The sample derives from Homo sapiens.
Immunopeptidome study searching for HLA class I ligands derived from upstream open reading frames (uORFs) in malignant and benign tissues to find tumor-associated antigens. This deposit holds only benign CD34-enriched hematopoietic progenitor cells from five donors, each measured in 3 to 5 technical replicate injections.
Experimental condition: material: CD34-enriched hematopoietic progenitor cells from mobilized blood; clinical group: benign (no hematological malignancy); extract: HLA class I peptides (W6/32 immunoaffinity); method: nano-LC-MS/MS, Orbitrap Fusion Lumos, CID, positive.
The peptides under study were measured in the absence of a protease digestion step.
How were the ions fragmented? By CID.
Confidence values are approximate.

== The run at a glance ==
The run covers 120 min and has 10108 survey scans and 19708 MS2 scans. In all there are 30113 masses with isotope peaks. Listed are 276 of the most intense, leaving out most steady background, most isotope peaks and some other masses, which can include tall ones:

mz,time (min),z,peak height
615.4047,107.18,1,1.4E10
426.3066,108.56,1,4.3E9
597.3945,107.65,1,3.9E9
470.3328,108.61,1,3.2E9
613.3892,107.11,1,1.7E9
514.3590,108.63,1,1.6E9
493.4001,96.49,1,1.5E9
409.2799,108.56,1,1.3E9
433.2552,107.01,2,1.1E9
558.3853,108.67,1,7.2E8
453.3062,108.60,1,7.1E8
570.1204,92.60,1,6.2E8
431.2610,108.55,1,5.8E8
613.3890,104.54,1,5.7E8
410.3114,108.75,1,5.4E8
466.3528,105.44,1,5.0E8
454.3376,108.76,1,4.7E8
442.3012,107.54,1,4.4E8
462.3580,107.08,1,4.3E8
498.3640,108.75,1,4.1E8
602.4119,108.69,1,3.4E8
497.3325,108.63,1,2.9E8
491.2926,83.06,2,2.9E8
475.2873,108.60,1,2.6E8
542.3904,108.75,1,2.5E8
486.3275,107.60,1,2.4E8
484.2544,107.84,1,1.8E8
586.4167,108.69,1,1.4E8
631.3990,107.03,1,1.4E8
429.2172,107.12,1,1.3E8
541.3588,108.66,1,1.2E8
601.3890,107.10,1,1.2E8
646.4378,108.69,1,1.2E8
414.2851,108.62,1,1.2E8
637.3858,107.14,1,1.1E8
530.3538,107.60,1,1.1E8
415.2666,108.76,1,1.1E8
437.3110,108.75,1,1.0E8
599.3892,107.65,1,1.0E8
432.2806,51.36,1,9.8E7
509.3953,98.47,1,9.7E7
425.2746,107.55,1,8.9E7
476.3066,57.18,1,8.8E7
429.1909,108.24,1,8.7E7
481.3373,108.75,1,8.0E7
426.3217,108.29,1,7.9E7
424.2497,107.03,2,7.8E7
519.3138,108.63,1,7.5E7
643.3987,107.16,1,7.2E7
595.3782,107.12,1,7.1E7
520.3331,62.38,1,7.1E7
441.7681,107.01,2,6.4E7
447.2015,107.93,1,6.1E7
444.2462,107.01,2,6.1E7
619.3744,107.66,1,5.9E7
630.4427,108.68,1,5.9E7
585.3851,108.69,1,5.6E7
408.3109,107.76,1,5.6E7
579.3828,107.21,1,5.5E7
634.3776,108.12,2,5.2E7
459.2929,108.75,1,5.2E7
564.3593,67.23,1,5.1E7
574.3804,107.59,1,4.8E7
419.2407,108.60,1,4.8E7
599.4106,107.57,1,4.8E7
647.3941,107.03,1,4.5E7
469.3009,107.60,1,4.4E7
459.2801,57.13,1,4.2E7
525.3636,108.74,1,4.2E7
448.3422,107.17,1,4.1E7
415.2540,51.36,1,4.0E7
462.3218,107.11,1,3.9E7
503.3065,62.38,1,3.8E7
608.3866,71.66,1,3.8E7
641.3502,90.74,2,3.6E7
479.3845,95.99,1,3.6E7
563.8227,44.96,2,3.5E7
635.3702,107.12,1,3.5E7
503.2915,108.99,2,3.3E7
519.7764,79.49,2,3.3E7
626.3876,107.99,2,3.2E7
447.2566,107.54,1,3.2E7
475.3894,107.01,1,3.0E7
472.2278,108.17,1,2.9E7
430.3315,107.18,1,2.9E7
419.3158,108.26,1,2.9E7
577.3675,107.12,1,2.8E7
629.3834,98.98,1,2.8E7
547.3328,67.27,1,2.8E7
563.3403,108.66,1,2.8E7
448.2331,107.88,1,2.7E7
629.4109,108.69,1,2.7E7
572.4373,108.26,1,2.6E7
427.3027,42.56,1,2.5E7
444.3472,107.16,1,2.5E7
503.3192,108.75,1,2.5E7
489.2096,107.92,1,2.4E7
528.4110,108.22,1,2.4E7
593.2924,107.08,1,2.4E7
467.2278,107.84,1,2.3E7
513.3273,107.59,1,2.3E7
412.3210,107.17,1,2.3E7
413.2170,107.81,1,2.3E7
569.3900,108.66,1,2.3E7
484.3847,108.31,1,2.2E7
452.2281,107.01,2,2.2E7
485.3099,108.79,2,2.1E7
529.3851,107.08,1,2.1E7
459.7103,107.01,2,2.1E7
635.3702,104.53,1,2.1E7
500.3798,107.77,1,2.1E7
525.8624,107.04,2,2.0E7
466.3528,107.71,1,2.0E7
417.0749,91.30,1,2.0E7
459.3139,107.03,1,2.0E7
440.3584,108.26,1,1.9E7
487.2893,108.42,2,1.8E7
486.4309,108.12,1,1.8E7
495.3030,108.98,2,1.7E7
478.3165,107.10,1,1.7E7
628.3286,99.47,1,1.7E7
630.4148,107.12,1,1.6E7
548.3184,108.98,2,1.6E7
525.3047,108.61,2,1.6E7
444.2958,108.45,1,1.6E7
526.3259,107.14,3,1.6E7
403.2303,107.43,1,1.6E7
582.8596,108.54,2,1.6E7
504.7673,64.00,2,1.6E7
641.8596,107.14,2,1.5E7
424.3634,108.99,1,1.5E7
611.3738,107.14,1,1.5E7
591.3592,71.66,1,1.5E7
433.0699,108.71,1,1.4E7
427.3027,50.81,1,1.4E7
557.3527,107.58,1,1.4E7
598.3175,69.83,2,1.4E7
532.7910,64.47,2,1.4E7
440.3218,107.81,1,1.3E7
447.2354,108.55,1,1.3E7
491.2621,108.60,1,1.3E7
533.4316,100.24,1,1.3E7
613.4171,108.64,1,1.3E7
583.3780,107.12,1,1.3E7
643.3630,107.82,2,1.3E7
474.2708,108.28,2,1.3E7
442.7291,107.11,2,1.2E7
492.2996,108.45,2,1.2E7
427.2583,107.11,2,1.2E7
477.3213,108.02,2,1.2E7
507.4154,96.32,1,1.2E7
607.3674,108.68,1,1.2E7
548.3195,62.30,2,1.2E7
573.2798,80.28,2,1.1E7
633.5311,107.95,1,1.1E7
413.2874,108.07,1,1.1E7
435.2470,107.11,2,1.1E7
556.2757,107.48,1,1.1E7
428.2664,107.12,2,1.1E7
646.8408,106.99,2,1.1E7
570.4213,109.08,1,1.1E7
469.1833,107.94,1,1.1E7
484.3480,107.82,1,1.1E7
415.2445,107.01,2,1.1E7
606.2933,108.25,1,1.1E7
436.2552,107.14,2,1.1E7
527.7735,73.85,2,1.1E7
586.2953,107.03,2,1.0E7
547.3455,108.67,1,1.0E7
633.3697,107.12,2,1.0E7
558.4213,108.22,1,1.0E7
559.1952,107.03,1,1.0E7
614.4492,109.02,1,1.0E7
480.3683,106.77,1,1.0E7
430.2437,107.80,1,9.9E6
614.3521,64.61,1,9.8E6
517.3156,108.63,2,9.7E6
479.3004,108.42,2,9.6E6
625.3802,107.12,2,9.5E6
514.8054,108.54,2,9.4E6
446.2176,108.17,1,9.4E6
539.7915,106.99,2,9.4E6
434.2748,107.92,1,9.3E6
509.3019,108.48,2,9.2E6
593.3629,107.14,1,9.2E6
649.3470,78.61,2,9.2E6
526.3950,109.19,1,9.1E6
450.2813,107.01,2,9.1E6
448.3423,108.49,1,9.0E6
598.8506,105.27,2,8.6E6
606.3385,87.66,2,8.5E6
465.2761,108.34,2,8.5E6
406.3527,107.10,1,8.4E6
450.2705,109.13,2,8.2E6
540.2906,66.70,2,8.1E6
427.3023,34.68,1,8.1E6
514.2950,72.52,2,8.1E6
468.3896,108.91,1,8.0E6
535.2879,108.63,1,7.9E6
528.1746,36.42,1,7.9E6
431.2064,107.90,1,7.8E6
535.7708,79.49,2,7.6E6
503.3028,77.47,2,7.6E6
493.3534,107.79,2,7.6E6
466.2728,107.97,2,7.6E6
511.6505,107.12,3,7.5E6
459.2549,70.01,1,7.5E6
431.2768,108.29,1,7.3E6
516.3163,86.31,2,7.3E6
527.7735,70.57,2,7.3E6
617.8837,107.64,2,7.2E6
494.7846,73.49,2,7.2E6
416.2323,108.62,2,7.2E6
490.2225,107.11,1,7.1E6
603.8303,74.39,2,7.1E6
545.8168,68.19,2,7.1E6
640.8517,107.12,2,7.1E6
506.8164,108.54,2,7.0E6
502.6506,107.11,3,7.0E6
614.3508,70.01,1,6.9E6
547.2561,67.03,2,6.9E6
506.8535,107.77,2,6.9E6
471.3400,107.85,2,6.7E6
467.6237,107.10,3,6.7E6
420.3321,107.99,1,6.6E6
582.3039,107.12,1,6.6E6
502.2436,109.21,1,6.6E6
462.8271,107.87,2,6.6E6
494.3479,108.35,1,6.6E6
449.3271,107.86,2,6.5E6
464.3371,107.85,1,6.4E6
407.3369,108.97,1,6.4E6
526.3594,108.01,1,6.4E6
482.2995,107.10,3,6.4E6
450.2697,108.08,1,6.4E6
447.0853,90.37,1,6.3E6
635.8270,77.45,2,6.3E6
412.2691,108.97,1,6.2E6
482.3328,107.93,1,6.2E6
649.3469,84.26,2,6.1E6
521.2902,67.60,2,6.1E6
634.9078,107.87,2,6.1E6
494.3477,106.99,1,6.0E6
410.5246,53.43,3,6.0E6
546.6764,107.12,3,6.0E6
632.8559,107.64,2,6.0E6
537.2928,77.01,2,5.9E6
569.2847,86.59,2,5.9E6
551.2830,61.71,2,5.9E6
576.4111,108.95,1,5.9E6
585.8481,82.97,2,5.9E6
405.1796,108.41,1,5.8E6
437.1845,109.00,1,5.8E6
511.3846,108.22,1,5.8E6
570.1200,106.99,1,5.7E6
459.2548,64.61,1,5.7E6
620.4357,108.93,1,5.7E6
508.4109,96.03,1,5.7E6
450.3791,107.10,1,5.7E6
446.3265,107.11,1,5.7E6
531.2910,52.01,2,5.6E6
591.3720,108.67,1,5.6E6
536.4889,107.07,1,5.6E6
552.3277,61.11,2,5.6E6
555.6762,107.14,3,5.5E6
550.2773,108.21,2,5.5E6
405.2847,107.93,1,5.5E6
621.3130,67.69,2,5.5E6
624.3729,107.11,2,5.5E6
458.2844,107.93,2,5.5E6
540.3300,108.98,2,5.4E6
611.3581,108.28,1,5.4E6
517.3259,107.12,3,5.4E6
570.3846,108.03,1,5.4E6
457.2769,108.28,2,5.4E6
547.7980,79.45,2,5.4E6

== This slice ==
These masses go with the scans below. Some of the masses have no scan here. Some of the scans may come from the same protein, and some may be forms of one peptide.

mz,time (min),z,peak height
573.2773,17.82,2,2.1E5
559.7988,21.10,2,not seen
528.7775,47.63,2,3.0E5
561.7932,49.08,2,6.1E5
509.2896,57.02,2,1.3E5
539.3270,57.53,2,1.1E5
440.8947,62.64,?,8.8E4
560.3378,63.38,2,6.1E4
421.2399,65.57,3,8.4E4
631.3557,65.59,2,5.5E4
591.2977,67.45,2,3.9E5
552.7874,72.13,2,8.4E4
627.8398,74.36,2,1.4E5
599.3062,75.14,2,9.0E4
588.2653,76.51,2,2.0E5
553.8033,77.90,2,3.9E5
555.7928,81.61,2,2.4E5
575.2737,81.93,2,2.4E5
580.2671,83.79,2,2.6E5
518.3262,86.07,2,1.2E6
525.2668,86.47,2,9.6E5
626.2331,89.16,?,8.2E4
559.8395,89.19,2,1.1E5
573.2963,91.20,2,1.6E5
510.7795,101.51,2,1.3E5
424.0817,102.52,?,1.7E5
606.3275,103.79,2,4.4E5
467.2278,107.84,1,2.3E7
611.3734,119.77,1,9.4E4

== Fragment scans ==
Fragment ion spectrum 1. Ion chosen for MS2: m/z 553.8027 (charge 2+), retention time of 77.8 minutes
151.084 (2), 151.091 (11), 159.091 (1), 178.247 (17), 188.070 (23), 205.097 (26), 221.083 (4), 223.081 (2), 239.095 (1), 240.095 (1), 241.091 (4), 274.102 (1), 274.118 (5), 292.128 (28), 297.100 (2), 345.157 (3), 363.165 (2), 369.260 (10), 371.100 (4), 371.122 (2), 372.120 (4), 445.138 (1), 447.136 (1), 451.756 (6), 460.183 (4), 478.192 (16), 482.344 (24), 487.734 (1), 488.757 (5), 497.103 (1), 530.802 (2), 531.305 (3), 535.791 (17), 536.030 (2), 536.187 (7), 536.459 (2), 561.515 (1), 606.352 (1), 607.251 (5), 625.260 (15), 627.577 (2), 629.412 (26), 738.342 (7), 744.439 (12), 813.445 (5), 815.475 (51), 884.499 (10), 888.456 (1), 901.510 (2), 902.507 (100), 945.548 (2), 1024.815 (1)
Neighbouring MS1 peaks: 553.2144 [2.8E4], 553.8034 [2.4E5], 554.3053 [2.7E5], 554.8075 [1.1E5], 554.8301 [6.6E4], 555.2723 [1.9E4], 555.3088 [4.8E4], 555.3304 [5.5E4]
Ion assignments:
205.097	y1 +W
292.128	y2 +S
363.165	y3 +A
478.192	y4 +D
625.260	y5 +F
738.342	y6 +I
369.260	b3 +RVI
482.344	b4 +I
629.412	b5 +F
744.439	b6 +D
815.475	b7 +A
902.507	b8 +S
451.756	b8 2+
274.118	y2-H2O
345.157	y3-H2O
460.183	y4-H2O
607.251	y5-H2O
884.499	b8-H2O
274.102	int. DAS
159.091	imm W
First choice: RVIIFDASW (99%)
Protein: Transcriptional regulator ATRX (ATRX, P46100)

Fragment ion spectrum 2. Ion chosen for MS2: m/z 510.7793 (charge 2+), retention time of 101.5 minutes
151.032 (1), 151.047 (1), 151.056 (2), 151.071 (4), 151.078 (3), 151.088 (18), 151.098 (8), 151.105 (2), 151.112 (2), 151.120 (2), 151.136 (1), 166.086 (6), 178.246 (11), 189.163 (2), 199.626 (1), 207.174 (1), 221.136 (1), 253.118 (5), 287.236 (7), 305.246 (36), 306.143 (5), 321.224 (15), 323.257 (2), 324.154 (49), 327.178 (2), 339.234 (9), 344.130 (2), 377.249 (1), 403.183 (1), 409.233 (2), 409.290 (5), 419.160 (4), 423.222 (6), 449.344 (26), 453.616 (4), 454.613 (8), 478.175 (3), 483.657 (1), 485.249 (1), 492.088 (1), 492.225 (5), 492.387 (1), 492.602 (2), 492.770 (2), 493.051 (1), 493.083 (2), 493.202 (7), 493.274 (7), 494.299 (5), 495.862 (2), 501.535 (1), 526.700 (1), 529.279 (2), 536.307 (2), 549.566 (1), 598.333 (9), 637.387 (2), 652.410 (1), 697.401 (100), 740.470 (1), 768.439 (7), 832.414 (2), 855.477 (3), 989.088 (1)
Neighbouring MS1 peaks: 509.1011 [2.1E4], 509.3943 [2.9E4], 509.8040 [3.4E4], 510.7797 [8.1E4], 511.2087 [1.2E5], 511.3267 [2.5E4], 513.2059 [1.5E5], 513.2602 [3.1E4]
Ion assignments:
166.086	y1 +F
253.118	y2 +S
324.154	y3 +A
423.222	y4 +V
536.307	y5 +L
485.249	b4
598.333	b5 +L
697.401	b6 +V
768.439	b7 +A
855.477	b8 +S
306.143	y3-H2O
First choice: AVWQLVASF (99%)
Protein: Sodium-dependent phosphate transporter 1 (SLC20A1, Q8WUM9)

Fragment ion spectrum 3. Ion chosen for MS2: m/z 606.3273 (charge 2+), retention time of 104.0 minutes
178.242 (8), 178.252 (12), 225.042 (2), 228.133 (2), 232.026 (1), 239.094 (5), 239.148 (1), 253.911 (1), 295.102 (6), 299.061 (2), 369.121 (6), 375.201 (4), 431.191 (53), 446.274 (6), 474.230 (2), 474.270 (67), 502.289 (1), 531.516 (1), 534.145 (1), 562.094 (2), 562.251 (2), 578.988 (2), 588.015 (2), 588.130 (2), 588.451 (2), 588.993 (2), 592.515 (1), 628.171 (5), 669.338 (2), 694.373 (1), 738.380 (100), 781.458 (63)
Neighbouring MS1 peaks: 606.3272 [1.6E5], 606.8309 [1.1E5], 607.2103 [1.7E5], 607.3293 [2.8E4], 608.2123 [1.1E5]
Ion assignments:
431.191	y3 +PEW
738.380	y6 +PPL
228.133	b2 +VQ
375.201	b3 +F
474.270	b4 +V
781.458	b7 +PPL
446.274	a4
First choice: VQFVPPLPEW (90%)
Protein: Lysine-specific histone demethylase 1A (KDM1A, O60341)

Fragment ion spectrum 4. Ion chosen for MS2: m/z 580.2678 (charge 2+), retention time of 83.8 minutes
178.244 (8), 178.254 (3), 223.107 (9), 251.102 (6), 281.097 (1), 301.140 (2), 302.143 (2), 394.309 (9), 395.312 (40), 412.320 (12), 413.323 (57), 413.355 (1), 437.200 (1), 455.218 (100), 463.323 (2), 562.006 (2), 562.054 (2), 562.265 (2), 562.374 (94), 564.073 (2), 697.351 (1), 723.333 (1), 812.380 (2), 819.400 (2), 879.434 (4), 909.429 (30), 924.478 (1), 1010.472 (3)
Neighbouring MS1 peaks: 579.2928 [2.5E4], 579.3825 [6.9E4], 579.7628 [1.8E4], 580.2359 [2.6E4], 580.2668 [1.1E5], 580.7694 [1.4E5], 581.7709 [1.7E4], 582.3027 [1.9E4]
Ion assignments:
281.097	y2 +MM
437.200	y3 +R
697.351	y5 +FL
812.380	y6 +D
909.429	y7 +P
455.218	y7 2+
251.102	b2 +SY
723.333	b6
879.434	b7 +R
1010.472	b8 +M
223.107	a2
First choice: SYPDFLRMM (99%)
Protein: Allograft inflammatory factor 1 (AIF1, P55008)

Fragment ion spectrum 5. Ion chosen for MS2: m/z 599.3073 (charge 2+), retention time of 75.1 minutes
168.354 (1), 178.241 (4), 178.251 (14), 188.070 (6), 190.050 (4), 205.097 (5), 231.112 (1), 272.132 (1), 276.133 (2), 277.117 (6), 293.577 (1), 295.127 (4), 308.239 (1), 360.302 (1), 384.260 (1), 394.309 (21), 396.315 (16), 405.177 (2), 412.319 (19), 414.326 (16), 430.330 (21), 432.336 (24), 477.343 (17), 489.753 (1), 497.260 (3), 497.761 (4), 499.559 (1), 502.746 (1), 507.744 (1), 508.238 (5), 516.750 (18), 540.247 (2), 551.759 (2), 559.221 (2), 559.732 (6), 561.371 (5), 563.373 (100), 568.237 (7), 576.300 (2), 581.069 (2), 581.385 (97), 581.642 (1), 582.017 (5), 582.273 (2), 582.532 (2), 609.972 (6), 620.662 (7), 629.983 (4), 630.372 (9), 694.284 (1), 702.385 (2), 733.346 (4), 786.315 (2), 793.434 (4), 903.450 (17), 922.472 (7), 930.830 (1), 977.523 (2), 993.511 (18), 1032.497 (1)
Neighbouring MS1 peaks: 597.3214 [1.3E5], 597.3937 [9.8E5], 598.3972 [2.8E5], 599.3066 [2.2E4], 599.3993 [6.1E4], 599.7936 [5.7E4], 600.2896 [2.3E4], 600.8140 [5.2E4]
Ion assignments:
205.097	y1 +W
276.133	y2 +A
405.177	y3 +E
568.237	y4 +Y
630.372	b5
793.434	b6 +Y
922.472	b7 +E
993.511	b8 +A
497.260	b8 2+
First choice: NVRFIYEAW (90%)
Protein: Mapk-regulated corepressor-interacting protein 1 (MCRIP1, C9JLW8)

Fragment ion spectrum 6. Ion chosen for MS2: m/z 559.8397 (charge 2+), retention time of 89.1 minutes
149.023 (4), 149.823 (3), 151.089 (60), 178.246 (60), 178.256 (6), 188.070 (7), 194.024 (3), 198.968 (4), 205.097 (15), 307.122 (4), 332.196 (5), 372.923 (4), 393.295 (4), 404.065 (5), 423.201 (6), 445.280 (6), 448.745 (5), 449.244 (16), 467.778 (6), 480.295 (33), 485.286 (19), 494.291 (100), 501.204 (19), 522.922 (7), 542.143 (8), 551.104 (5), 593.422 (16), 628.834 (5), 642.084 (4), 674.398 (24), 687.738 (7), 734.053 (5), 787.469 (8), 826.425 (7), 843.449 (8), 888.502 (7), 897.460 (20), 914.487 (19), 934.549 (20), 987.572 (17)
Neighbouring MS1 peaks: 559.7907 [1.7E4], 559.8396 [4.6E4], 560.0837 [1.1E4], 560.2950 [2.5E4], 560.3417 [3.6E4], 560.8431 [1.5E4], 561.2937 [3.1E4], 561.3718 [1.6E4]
Ion assignments:
674.398	y5
934.549	y7 +FL
467.778	y7 2+
332.196	b3 +AIF
445.280	b4 +L
888.502	b7 +WRT
987.572	b8 +V
494.291	b8 2+
485.286	b8-H2O 2+
First choice: AIFLWRTVL (99%)
Protein: Transport and Golgi organization protein 1 homolog (MIA3, Q5JRA6)

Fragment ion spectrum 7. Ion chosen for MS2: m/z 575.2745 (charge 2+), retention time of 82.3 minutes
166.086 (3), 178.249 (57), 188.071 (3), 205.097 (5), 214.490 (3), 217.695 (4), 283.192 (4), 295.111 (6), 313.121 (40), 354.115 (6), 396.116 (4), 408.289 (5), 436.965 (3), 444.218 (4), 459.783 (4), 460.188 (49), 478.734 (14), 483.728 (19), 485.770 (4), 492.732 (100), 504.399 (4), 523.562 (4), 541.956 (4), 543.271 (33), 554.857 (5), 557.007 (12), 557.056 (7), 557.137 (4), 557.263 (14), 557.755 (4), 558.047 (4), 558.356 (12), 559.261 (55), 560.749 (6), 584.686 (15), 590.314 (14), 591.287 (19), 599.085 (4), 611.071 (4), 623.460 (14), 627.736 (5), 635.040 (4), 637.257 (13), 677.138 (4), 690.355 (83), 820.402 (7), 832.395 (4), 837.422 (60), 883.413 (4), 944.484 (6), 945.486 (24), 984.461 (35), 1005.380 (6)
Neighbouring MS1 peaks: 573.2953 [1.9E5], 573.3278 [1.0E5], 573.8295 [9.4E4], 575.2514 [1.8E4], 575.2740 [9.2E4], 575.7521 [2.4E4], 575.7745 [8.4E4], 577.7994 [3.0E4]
Ion assignments:
166.086	y1 +F
313.121	y2 +M(+15.99)
460.188	y3 +F
559.261	y4 +V
444.218	b4
591.287	b5 +F
690.355	b6 +V
837.422	b7 +F
984.461	b8 +M(+15.99)
492.732	b8 2+
295.111	y2-H2O
820.402	b7-NH3
483.728	b8-H2O 2+
543.271	precursor-CH4SO 2+
First choice: RTADFVFM(+15.99)F (99%)
Protein: Derlin-3 (DERL3, Q96Q80) (or a close relative)

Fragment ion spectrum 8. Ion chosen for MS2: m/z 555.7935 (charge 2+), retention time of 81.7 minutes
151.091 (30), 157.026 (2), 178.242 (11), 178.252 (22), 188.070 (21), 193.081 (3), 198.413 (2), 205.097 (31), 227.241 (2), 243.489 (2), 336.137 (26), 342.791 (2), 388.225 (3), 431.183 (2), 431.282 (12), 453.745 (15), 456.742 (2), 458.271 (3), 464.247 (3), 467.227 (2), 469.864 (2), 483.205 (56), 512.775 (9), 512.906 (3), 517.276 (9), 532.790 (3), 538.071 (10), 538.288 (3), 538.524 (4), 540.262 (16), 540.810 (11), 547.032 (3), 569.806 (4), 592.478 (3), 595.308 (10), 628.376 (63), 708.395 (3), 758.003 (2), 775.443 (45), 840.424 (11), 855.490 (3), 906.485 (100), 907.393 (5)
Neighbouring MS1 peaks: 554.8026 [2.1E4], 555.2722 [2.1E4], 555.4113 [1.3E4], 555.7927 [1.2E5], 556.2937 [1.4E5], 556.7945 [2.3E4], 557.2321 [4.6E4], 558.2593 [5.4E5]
Ion assignments:
205.097	y1 +W
336.137	y2 +M
483.205	y3 +F
458.271	b4
628.376	b6 +AV
775.443	b7 +F
388.225	b7 2+
906.485	b8 +M
453.745	b8 2+
First choice: RSLTAVFMW (99%)
Protein: Equilibrative nucleoside transporter 1 (SLC29A1, Q99808)

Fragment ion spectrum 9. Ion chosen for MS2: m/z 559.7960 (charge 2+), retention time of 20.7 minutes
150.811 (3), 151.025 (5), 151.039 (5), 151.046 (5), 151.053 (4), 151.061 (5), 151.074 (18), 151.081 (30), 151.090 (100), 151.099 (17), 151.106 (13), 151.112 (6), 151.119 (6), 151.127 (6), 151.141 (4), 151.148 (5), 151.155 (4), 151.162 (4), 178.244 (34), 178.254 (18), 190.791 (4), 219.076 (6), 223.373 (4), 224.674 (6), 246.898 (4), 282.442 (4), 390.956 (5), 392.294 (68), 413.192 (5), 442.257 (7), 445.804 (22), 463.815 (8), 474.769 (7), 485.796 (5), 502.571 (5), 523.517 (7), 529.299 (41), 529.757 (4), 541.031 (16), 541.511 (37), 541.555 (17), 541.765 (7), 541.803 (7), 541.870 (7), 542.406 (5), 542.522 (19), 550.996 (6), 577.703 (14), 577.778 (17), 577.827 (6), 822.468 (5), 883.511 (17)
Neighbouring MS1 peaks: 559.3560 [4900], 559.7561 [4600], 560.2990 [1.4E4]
Ion assignments: none
First choice: unidentified

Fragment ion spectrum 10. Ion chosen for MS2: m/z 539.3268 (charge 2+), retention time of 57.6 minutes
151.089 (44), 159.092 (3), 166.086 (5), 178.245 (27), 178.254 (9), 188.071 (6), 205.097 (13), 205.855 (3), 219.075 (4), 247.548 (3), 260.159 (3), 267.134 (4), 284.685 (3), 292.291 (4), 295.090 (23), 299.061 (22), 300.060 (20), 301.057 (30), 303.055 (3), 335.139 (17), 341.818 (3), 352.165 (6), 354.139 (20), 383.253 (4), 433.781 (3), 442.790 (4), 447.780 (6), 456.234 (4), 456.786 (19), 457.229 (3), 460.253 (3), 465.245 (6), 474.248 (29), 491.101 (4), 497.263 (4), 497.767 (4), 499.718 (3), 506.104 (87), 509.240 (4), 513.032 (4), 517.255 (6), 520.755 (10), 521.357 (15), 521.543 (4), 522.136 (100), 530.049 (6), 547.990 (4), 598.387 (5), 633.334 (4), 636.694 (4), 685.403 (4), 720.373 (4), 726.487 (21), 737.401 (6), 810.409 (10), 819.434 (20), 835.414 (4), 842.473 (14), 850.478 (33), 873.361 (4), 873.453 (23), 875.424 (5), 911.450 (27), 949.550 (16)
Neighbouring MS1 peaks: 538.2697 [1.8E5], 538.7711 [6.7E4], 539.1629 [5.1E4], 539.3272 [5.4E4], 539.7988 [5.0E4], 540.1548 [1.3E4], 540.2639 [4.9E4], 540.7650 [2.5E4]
Ion assignments:
166.086	y1 +F
352.165	y2 +W
737.401	y6
850.478	y7 +L
949.550	y8 +V
598.387	b6
726.487	b7 +K
456.786	b8 2+ +W
720.373	y6-NH3
447.780	b8-H2O 2+
159.092	imm W
First choice: KVLGTVKWF (99%)
Protein: Y-box-binding protein 1 (YBX1, P67809) (or a close relative)

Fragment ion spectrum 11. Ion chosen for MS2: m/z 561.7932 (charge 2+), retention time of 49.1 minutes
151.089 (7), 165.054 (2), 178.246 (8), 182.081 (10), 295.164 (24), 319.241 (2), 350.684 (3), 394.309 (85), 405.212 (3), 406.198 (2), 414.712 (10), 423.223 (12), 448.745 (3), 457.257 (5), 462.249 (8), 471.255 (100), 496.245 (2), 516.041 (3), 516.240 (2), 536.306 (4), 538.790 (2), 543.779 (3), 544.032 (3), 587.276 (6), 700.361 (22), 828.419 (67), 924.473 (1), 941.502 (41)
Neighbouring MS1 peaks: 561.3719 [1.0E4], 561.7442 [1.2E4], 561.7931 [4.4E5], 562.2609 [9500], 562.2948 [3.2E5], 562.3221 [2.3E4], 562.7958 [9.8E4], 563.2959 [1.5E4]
Ion assignments:
182.081	y1 +Y
295.164	y2 +L
423.223	y3 +Q
536.306	y4 +L
516.240	b4
587.276	b5 +A
700.361	b6 +L
350.684	b6 2+
828.419	b7 +Q
414.712	b7 2+
941.502	b8 +L
471.255	b8 2+
405.212	y3-H2O
406.198	y3-NH3
924.473	b8-NH3
462.249	b8-H2O 2+
First choice: RTEEALQLY (99%)
Protein: Signal recognition particle subunit SRP72 (SRP72, O76094)

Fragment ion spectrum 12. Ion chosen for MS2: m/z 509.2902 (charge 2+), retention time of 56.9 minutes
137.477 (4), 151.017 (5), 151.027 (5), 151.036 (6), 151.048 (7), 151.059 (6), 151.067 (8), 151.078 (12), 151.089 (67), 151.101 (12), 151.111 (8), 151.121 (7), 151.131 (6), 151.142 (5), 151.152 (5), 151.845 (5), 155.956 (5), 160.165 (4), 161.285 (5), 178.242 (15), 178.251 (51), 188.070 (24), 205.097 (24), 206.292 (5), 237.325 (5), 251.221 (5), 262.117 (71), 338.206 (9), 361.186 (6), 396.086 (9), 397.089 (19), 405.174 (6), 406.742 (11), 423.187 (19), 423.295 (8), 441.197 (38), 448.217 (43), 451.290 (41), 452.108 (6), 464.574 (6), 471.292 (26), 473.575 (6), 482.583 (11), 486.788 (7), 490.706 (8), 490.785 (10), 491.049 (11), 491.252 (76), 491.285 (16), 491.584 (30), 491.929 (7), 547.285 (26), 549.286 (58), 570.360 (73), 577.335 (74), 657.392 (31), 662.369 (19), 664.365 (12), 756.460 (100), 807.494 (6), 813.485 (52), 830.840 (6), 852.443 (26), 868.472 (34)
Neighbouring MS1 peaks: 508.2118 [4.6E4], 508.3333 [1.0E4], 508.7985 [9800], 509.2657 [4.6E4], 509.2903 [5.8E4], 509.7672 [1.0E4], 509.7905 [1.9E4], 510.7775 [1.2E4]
Ion assignments:
205.097	y1 +W
262.117	y2 +G
361.186	y3 +V
448.217	y4 +S
547.285	y5 +V
471.292	b5
570.360	b6 +V
657.392	b7 +S
756.460	b8 +V
813.485	b9 +G
First choice: KVGSVVSVGW (99%)
Protein: Sodium-dependent phosphate transporter 1 (SLC20A1, Q8WUM9)
Probably mixed in: KTFSISSTF [z=2] - y4 441.197, b5 577.335, b6 664.365, b8 852.443

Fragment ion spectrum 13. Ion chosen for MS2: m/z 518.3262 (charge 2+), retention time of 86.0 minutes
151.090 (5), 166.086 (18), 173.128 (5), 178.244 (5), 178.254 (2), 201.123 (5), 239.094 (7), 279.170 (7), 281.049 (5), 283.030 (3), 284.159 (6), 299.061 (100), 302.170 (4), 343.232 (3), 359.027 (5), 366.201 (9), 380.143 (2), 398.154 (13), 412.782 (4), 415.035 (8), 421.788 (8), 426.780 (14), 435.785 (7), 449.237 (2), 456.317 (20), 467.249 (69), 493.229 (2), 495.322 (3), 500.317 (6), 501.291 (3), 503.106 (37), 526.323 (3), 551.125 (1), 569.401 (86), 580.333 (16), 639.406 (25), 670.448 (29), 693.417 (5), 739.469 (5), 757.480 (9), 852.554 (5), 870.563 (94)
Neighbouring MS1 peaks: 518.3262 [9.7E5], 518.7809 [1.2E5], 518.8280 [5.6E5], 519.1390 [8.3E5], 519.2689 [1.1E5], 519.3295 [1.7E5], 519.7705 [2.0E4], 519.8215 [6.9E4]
Ion assignments:
166.086	y1 +F
279.170	y2 +L
366.201	y3 +S
467.249	y4 +T
580.333	y5 +L
693.417	y6 +L
343.232	b3 +KTL
456.317	b4 +L
569.401	b5 +L
670.448	b6 +T
757.480	b7 +S
870.563	b8 +L
435.785	b8 2+
449.237	y4-H2O
739.469	b7-H2O
852.554	b8-H2O
426.780	b8-H2O 2+
173.128	int. SL-CO
201.123	int. SL
284.159	int. LTS-H2O
302.170	int. LTS
First choice: KTLLLTSLF (99%)
Protein: NADH-ubiquinone oxidoreductase chain 1 (MT-ND1, P03886)

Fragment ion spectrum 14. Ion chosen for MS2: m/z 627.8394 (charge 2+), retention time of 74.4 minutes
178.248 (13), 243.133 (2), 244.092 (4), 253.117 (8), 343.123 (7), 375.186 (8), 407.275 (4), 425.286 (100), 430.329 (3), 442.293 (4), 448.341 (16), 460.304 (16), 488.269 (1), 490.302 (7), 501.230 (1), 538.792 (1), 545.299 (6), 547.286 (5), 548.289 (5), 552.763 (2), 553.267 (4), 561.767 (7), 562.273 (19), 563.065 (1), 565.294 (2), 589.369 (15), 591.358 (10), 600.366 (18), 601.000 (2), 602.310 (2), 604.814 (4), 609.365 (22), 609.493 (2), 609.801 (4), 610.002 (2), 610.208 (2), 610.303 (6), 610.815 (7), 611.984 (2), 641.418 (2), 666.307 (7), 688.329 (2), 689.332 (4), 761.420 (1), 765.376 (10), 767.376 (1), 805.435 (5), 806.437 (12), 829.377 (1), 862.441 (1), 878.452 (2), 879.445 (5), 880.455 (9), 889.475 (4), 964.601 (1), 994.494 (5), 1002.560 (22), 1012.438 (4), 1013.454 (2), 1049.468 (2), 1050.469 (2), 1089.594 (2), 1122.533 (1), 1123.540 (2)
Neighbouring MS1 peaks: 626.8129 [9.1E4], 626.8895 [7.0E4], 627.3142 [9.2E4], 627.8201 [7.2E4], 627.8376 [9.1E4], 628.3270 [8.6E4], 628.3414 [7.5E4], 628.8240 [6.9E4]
Ion assignments:
253.117	y2 +SF
666.307	y6
765.376	y7 +V
878.452	y8 +I
490.302	b4
589.369	b5 +V
761.420	b7 +GD
889.475	b8 +Q
1002.560	b9 +I
1089.594	b10 +S
545.299	b10 2+
First choice: KTFIVGDQISF (99%)
Protein: Glutathione S-transferase P (GSTP1, P09211)

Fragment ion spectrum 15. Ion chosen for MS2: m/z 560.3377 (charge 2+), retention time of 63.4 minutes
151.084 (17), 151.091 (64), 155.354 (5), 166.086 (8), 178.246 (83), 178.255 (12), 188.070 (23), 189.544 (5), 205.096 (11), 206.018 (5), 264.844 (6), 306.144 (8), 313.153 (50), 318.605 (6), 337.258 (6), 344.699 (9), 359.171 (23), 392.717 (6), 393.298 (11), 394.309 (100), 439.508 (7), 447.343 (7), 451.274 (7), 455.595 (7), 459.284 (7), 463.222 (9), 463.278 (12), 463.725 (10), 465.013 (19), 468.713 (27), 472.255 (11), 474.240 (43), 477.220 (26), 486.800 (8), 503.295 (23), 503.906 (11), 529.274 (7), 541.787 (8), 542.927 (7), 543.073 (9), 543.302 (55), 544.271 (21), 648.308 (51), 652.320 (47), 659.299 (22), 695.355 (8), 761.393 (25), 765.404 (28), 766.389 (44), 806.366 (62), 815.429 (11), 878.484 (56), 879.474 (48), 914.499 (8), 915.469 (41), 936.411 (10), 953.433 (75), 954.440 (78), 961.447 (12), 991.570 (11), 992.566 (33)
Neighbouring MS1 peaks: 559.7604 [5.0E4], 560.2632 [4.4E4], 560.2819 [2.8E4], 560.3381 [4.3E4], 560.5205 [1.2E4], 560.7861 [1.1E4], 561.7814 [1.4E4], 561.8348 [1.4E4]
Ion assignments:
166.086	y1 +F
652.320	y5
765.404	y6 +I
878.484	y7 +L
991.570	y8 +I
337.258	b3-H2O
First choice: KILIWSGRF (90%)
Protein: Protein FAM162A (FAM162A, Q96A26)
Probably mixed in: ASKEQDFFF [z=2] - y2 313.153, b5 544.271, b6 659.299, b7 806.366, b8 953.433

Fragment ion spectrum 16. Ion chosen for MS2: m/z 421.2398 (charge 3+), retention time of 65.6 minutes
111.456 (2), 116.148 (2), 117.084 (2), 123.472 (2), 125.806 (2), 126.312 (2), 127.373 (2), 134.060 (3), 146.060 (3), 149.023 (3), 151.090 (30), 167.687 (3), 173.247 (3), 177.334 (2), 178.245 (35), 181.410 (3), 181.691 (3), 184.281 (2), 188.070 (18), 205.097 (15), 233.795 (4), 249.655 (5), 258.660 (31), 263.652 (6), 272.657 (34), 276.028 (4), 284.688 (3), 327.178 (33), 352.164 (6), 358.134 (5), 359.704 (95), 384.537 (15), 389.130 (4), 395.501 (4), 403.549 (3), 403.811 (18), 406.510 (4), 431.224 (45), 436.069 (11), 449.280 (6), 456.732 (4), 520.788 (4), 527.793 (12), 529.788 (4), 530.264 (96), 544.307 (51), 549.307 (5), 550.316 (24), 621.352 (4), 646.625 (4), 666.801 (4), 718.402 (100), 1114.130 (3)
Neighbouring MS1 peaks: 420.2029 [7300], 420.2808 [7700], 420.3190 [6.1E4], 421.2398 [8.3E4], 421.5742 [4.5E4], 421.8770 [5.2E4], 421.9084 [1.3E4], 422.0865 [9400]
Ion assignments:
205.097	y1 +W
352.164	y2 +F
621.352	y4 +LR
718.402	y5 +P
359.704	y5 2+
431.224	b4
544.307	b5 +L
272.657	b5 2+
263.652	b5-H2O 2+
First choice: KTNSLPLRFW (99%)
Protein: Plexin-D1 (PLXND1, Q9Y4D7) (or a close relative)

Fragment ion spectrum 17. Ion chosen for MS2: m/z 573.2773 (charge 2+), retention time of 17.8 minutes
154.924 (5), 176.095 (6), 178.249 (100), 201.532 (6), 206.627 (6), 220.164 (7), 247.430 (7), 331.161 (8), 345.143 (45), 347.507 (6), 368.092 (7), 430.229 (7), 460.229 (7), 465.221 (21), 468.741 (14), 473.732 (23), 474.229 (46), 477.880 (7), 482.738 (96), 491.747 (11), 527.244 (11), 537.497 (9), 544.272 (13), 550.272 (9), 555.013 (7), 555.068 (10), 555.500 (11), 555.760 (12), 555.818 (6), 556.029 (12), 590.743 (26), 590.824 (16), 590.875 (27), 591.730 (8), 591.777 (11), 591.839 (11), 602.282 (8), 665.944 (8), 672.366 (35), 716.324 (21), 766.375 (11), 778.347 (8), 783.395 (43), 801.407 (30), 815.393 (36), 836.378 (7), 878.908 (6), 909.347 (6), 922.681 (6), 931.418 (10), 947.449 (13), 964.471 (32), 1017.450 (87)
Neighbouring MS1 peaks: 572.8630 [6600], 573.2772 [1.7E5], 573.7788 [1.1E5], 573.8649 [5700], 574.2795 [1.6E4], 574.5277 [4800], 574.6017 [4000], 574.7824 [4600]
Ion assignments:
345.143	y2 +YY
602.282	y4 +KE
716.324	y5 +N
815.393	y6 +V
1017.450	y8 +SD
331.161	b3 +KSD
430.229	b4 +V
544.272	b5 +N
672.366	b6 +K
801.407	b7 +E
964.471	b8 +Y
482.738	b8 2+
527.244	b5-NH3
783.395	b7-H2O
947.449	b8-NH3
473.732	b8-H2O 2+
474.229	b8-NH3 2+
First choice: KSDVNKEYY (99%)
Protein: Pre-mRNA-splicing factor RBM22 (RBM22, Q9NW64)

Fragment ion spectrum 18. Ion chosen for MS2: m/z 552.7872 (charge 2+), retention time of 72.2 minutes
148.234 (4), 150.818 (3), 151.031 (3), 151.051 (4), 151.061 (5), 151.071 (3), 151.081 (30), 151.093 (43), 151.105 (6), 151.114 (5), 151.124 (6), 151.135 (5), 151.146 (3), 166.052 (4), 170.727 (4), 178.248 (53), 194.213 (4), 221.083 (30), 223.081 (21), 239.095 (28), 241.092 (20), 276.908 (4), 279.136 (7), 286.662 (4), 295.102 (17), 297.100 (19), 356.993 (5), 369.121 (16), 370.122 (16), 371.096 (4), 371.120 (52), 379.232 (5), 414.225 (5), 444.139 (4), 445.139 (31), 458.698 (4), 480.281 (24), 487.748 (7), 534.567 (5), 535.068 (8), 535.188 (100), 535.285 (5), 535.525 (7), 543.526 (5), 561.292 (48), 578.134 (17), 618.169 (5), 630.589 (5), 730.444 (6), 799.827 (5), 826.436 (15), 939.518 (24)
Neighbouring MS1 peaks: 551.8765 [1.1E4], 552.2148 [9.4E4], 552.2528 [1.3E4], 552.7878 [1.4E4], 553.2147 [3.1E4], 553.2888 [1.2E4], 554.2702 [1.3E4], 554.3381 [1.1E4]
Ion assignments:
166.052	y1 +M(+15.99)
279.136	y2 +I
414.225	b3 +RAW
561.292	b4 +F
826.436	b7 +PPA
939.518	b8 +I
480.281	y5-CH4SO
First choice: RAWFPPAIM(+15.99) (90%)
Protein: ADP-ribosylation factor-like protein 6-interacting protein 1 (ARL6IP1, Q15041)

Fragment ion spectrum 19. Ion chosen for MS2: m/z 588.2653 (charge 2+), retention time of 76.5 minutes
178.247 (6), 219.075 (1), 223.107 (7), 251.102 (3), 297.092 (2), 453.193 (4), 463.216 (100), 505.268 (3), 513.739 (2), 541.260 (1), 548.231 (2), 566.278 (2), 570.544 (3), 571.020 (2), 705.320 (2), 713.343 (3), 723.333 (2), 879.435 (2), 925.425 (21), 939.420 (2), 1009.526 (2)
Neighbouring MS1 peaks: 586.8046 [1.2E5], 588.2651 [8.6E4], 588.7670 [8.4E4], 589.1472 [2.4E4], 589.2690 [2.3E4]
Relative to scan 4, the neutral mass is about 16.00 Da heavier. Recurring here: that scan's b2, b6 and b7. Shifted by that mass, divided by the ion's charge: that scan's y2 to 297.092, y3 to 453.193, y5 to 713.343, y7 to 925.425, y7 2+ to 463.216.
Ion assignments:
297.092	y2 +M(+15.99)M
453.193	y3 +R
566.278	y4 +L
713.343	y5 +F
925.425	y7 +PD
463.216	y7 2+
251.102	b2 +SY
723.333	b6
879.435	b7 +R
513.739	b8 2+ +M(+15.99)
705.320	b6-H2O
223.107	a2
First choice: SYPDFLRM(+15.99)M (85%); else SYPDFLRMM(+15.99) (10%)
Localization is not certain.
Protein: Allograft inflammatory factor 1 (AIF1, P55008)

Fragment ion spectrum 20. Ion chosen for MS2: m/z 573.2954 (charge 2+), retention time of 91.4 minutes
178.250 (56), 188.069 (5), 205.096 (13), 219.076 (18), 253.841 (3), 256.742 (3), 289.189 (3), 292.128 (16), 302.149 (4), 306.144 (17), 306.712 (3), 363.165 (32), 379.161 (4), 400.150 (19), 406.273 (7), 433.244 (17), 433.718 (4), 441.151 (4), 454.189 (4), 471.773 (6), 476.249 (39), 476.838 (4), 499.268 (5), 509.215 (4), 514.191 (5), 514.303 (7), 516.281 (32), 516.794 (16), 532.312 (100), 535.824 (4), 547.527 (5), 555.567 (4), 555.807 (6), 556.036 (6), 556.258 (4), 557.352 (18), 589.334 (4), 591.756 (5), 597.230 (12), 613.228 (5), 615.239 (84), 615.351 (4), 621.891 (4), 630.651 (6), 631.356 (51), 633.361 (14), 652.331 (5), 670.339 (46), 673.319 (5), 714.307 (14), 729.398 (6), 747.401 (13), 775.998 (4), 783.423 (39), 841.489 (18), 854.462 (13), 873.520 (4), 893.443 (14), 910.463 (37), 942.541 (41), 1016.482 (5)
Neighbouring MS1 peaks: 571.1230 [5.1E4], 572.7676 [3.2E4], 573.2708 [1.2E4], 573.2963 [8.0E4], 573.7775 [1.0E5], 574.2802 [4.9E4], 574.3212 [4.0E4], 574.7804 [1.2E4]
Ion assignments:
205.096	y1 +W
292.128	y2 +S
363.165	y3 +A
476.249	y4 +L
589.334	y5 +L
670.339	b7
783.423	b8 +L
854.462	b9 +A
652.331	b7-H2O
First choice: TSAPEALLASW (99%)
Protein: Developmental pluripotency-associated protein 4 (DPPA4, Q7L190)
Probably mixed in: RVFDLPLTW [z=2] - y2 306.144, y4 516.281, b5 631.356, b7 841.489, b8 942.541

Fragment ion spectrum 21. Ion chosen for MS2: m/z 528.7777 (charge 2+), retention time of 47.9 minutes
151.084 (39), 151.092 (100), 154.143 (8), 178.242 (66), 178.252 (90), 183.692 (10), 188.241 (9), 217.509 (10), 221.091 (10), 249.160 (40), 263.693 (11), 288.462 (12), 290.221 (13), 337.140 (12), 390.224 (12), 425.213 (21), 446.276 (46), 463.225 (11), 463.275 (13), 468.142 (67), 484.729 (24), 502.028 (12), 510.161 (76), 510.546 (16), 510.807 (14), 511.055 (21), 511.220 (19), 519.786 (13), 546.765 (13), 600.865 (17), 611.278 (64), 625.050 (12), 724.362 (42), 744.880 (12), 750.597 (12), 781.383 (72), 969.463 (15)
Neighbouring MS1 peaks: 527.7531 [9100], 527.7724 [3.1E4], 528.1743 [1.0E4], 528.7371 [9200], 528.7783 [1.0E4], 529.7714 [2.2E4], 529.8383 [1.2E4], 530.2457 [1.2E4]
Ion assignments: none
First choice: no reliable match

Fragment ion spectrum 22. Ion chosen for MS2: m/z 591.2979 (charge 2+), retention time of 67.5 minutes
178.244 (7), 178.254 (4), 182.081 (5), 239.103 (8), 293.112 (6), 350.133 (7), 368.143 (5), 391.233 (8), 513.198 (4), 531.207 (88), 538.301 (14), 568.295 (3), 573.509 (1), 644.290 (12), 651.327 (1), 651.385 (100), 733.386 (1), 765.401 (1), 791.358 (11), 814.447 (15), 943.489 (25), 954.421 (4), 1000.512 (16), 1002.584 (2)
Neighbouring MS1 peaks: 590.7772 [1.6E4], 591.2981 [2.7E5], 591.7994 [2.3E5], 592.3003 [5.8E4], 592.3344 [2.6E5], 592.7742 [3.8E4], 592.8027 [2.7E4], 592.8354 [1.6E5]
Ion assignments:
182.081	y1 +Y
239.103	y2 +G
368.143	y3 +E
531.207	y4 +Y
644.290	y5 +I
791.358	y6 +F
954.421	y7 +Y
391.233	b3 +KVY
538.301	b4 +F
651.385	b5 +I
814.447	b6 +Y
943.489	b7 +E
1000.512	b8 +G
350.133	y3-H2O
513.198	y4-H2O
293.112	int. YE
First choice: KVYFIYEGY (99%)
Protein: ATP-dependent 6-phosphofructokinase, platelet type (PFKP, Q01813)

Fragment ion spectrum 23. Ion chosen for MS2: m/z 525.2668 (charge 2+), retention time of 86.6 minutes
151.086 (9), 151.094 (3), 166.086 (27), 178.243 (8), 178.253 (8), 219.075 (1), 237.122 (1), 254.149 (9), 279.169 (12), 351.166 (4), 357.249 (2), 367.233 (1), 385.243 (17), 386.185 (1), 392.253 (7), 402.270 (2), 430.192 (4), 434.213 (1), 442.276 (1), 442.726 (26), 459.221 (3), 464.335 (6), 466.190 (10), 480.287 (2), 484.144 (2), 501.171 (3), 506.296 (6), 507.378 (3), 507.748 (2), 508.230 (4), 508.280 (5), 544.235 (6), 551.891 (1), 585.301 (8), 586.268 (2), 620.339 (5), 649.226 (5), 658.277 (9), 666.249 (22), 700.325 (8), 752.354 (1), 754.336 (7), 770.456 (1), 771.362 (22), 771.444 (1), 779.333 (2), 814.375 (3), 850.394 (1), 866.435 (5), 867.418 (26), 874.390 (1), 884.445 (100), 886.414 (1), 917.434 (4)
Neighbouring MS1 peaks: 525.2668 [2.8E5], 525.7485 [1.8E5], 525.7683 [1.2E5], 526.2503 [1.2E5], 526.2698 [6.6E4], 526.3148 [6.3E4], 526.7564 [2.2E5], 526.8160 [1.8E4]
Ion assignments:
166.086	y1 +F
279.169	y2 +L
392.253	y3 +L
506.296	y4 +N
620.339	y5 +N
430.192	b4
544.235	b5 +N
658.277	b6 +N
771.362	b7 +L
884.445	b8 +L
754.336	b7-NH3
866.435	b8-H2O
867.418	b8-NH3
First choice: NSDLNNLLF (99%)
Protein: Rho-related BTB domain-containing protein 3 (RHOBTB3, O94955)

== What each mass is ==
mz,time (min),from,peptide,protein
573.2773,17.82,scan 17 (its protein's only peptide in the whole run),KSDVNKEYY,RBM22 (rests on one peptide)
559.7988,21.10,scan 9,unlabelled,-
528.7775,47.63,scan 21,unlabelled,-
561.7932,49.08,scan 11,RTEEALQLY,SRP72
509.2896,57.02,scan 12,KVGSVVSVGW,SLC20A1
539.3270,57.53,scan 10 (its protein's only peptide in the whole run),KVLGTVKWF,YBX1 (or a close relative) (rests on one peptide)
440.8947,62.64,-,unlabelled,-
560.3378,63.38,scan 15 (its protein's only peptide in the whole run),KILIWSGRF,FAM162A (rests on one peptide)
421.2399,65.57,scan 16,KTNSLPLRFW,PLXND1 (or a close relative)
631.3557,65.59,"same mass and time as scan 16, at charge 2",KTNSLPLRFW,PLXND1 (or a close relative)
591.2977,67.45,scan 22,KVYFIYEGY,PFKP
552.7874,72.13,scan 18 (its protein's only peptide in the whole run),RAWFPPAIM(+15.99),ARL6IP1 (rests on one peptide)
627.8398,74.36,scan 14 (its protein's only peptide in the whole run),KTFIVGDQISF,GSTP1 (rests on one peptide)
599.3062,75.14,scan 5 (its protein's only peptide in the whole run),NVRFIYEAW,MCRIP1 (rests on one peptide)
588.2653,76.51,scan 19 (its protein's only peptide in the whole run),SYPDFLRM(+15.99)M (site uncertain),AIF1 (rests on one peptide)
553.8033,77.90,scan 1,RVIIFDASW,ATRX
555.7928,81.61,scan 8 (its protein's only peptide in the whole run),RSLTAVFMW,SLC29A1 (rests on one peptide)
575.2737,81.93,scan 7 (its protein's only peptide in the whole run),RTADFVFM(+15.99)F,DERL3 (or a close relative) (rests on one peptide)
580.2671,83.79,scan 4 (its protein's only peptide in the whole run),SYPDFLRMM,AIF1 (rests on one peptide)
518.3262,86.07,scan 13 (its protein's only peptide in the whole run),KTLLLTSLF,MT-ND1 (rests on one peptide)
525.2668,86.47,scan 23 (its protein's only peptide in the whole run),NSDLNNLLF,RHOBTB3 (rests on one peptide)
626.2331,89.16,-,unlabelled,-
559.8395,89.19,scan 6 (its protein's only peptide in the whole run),AIFLWRTVL,MIA3 (rests on one peptide)
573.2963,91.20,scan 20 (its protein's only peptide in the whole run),TSAPEALLASW,DPPA4 (rests on one peptide)
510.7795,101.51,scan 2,AVWQLVASF,SLC20A1
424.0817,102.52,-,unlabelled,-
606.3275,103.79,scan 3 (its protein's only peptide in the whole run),VQFVPPLPEW,KDM1A (rests on one peptide)
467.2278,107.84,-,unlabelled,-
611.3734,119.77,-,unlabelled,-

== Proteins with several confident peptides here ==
- Scans 2 and 12: 2 peptides of Sodium-dependent phosphate transporter 1 (SLC20A1, Q8WUM9). These scans cover residues 114-122 and 626-635 of its 679 residues.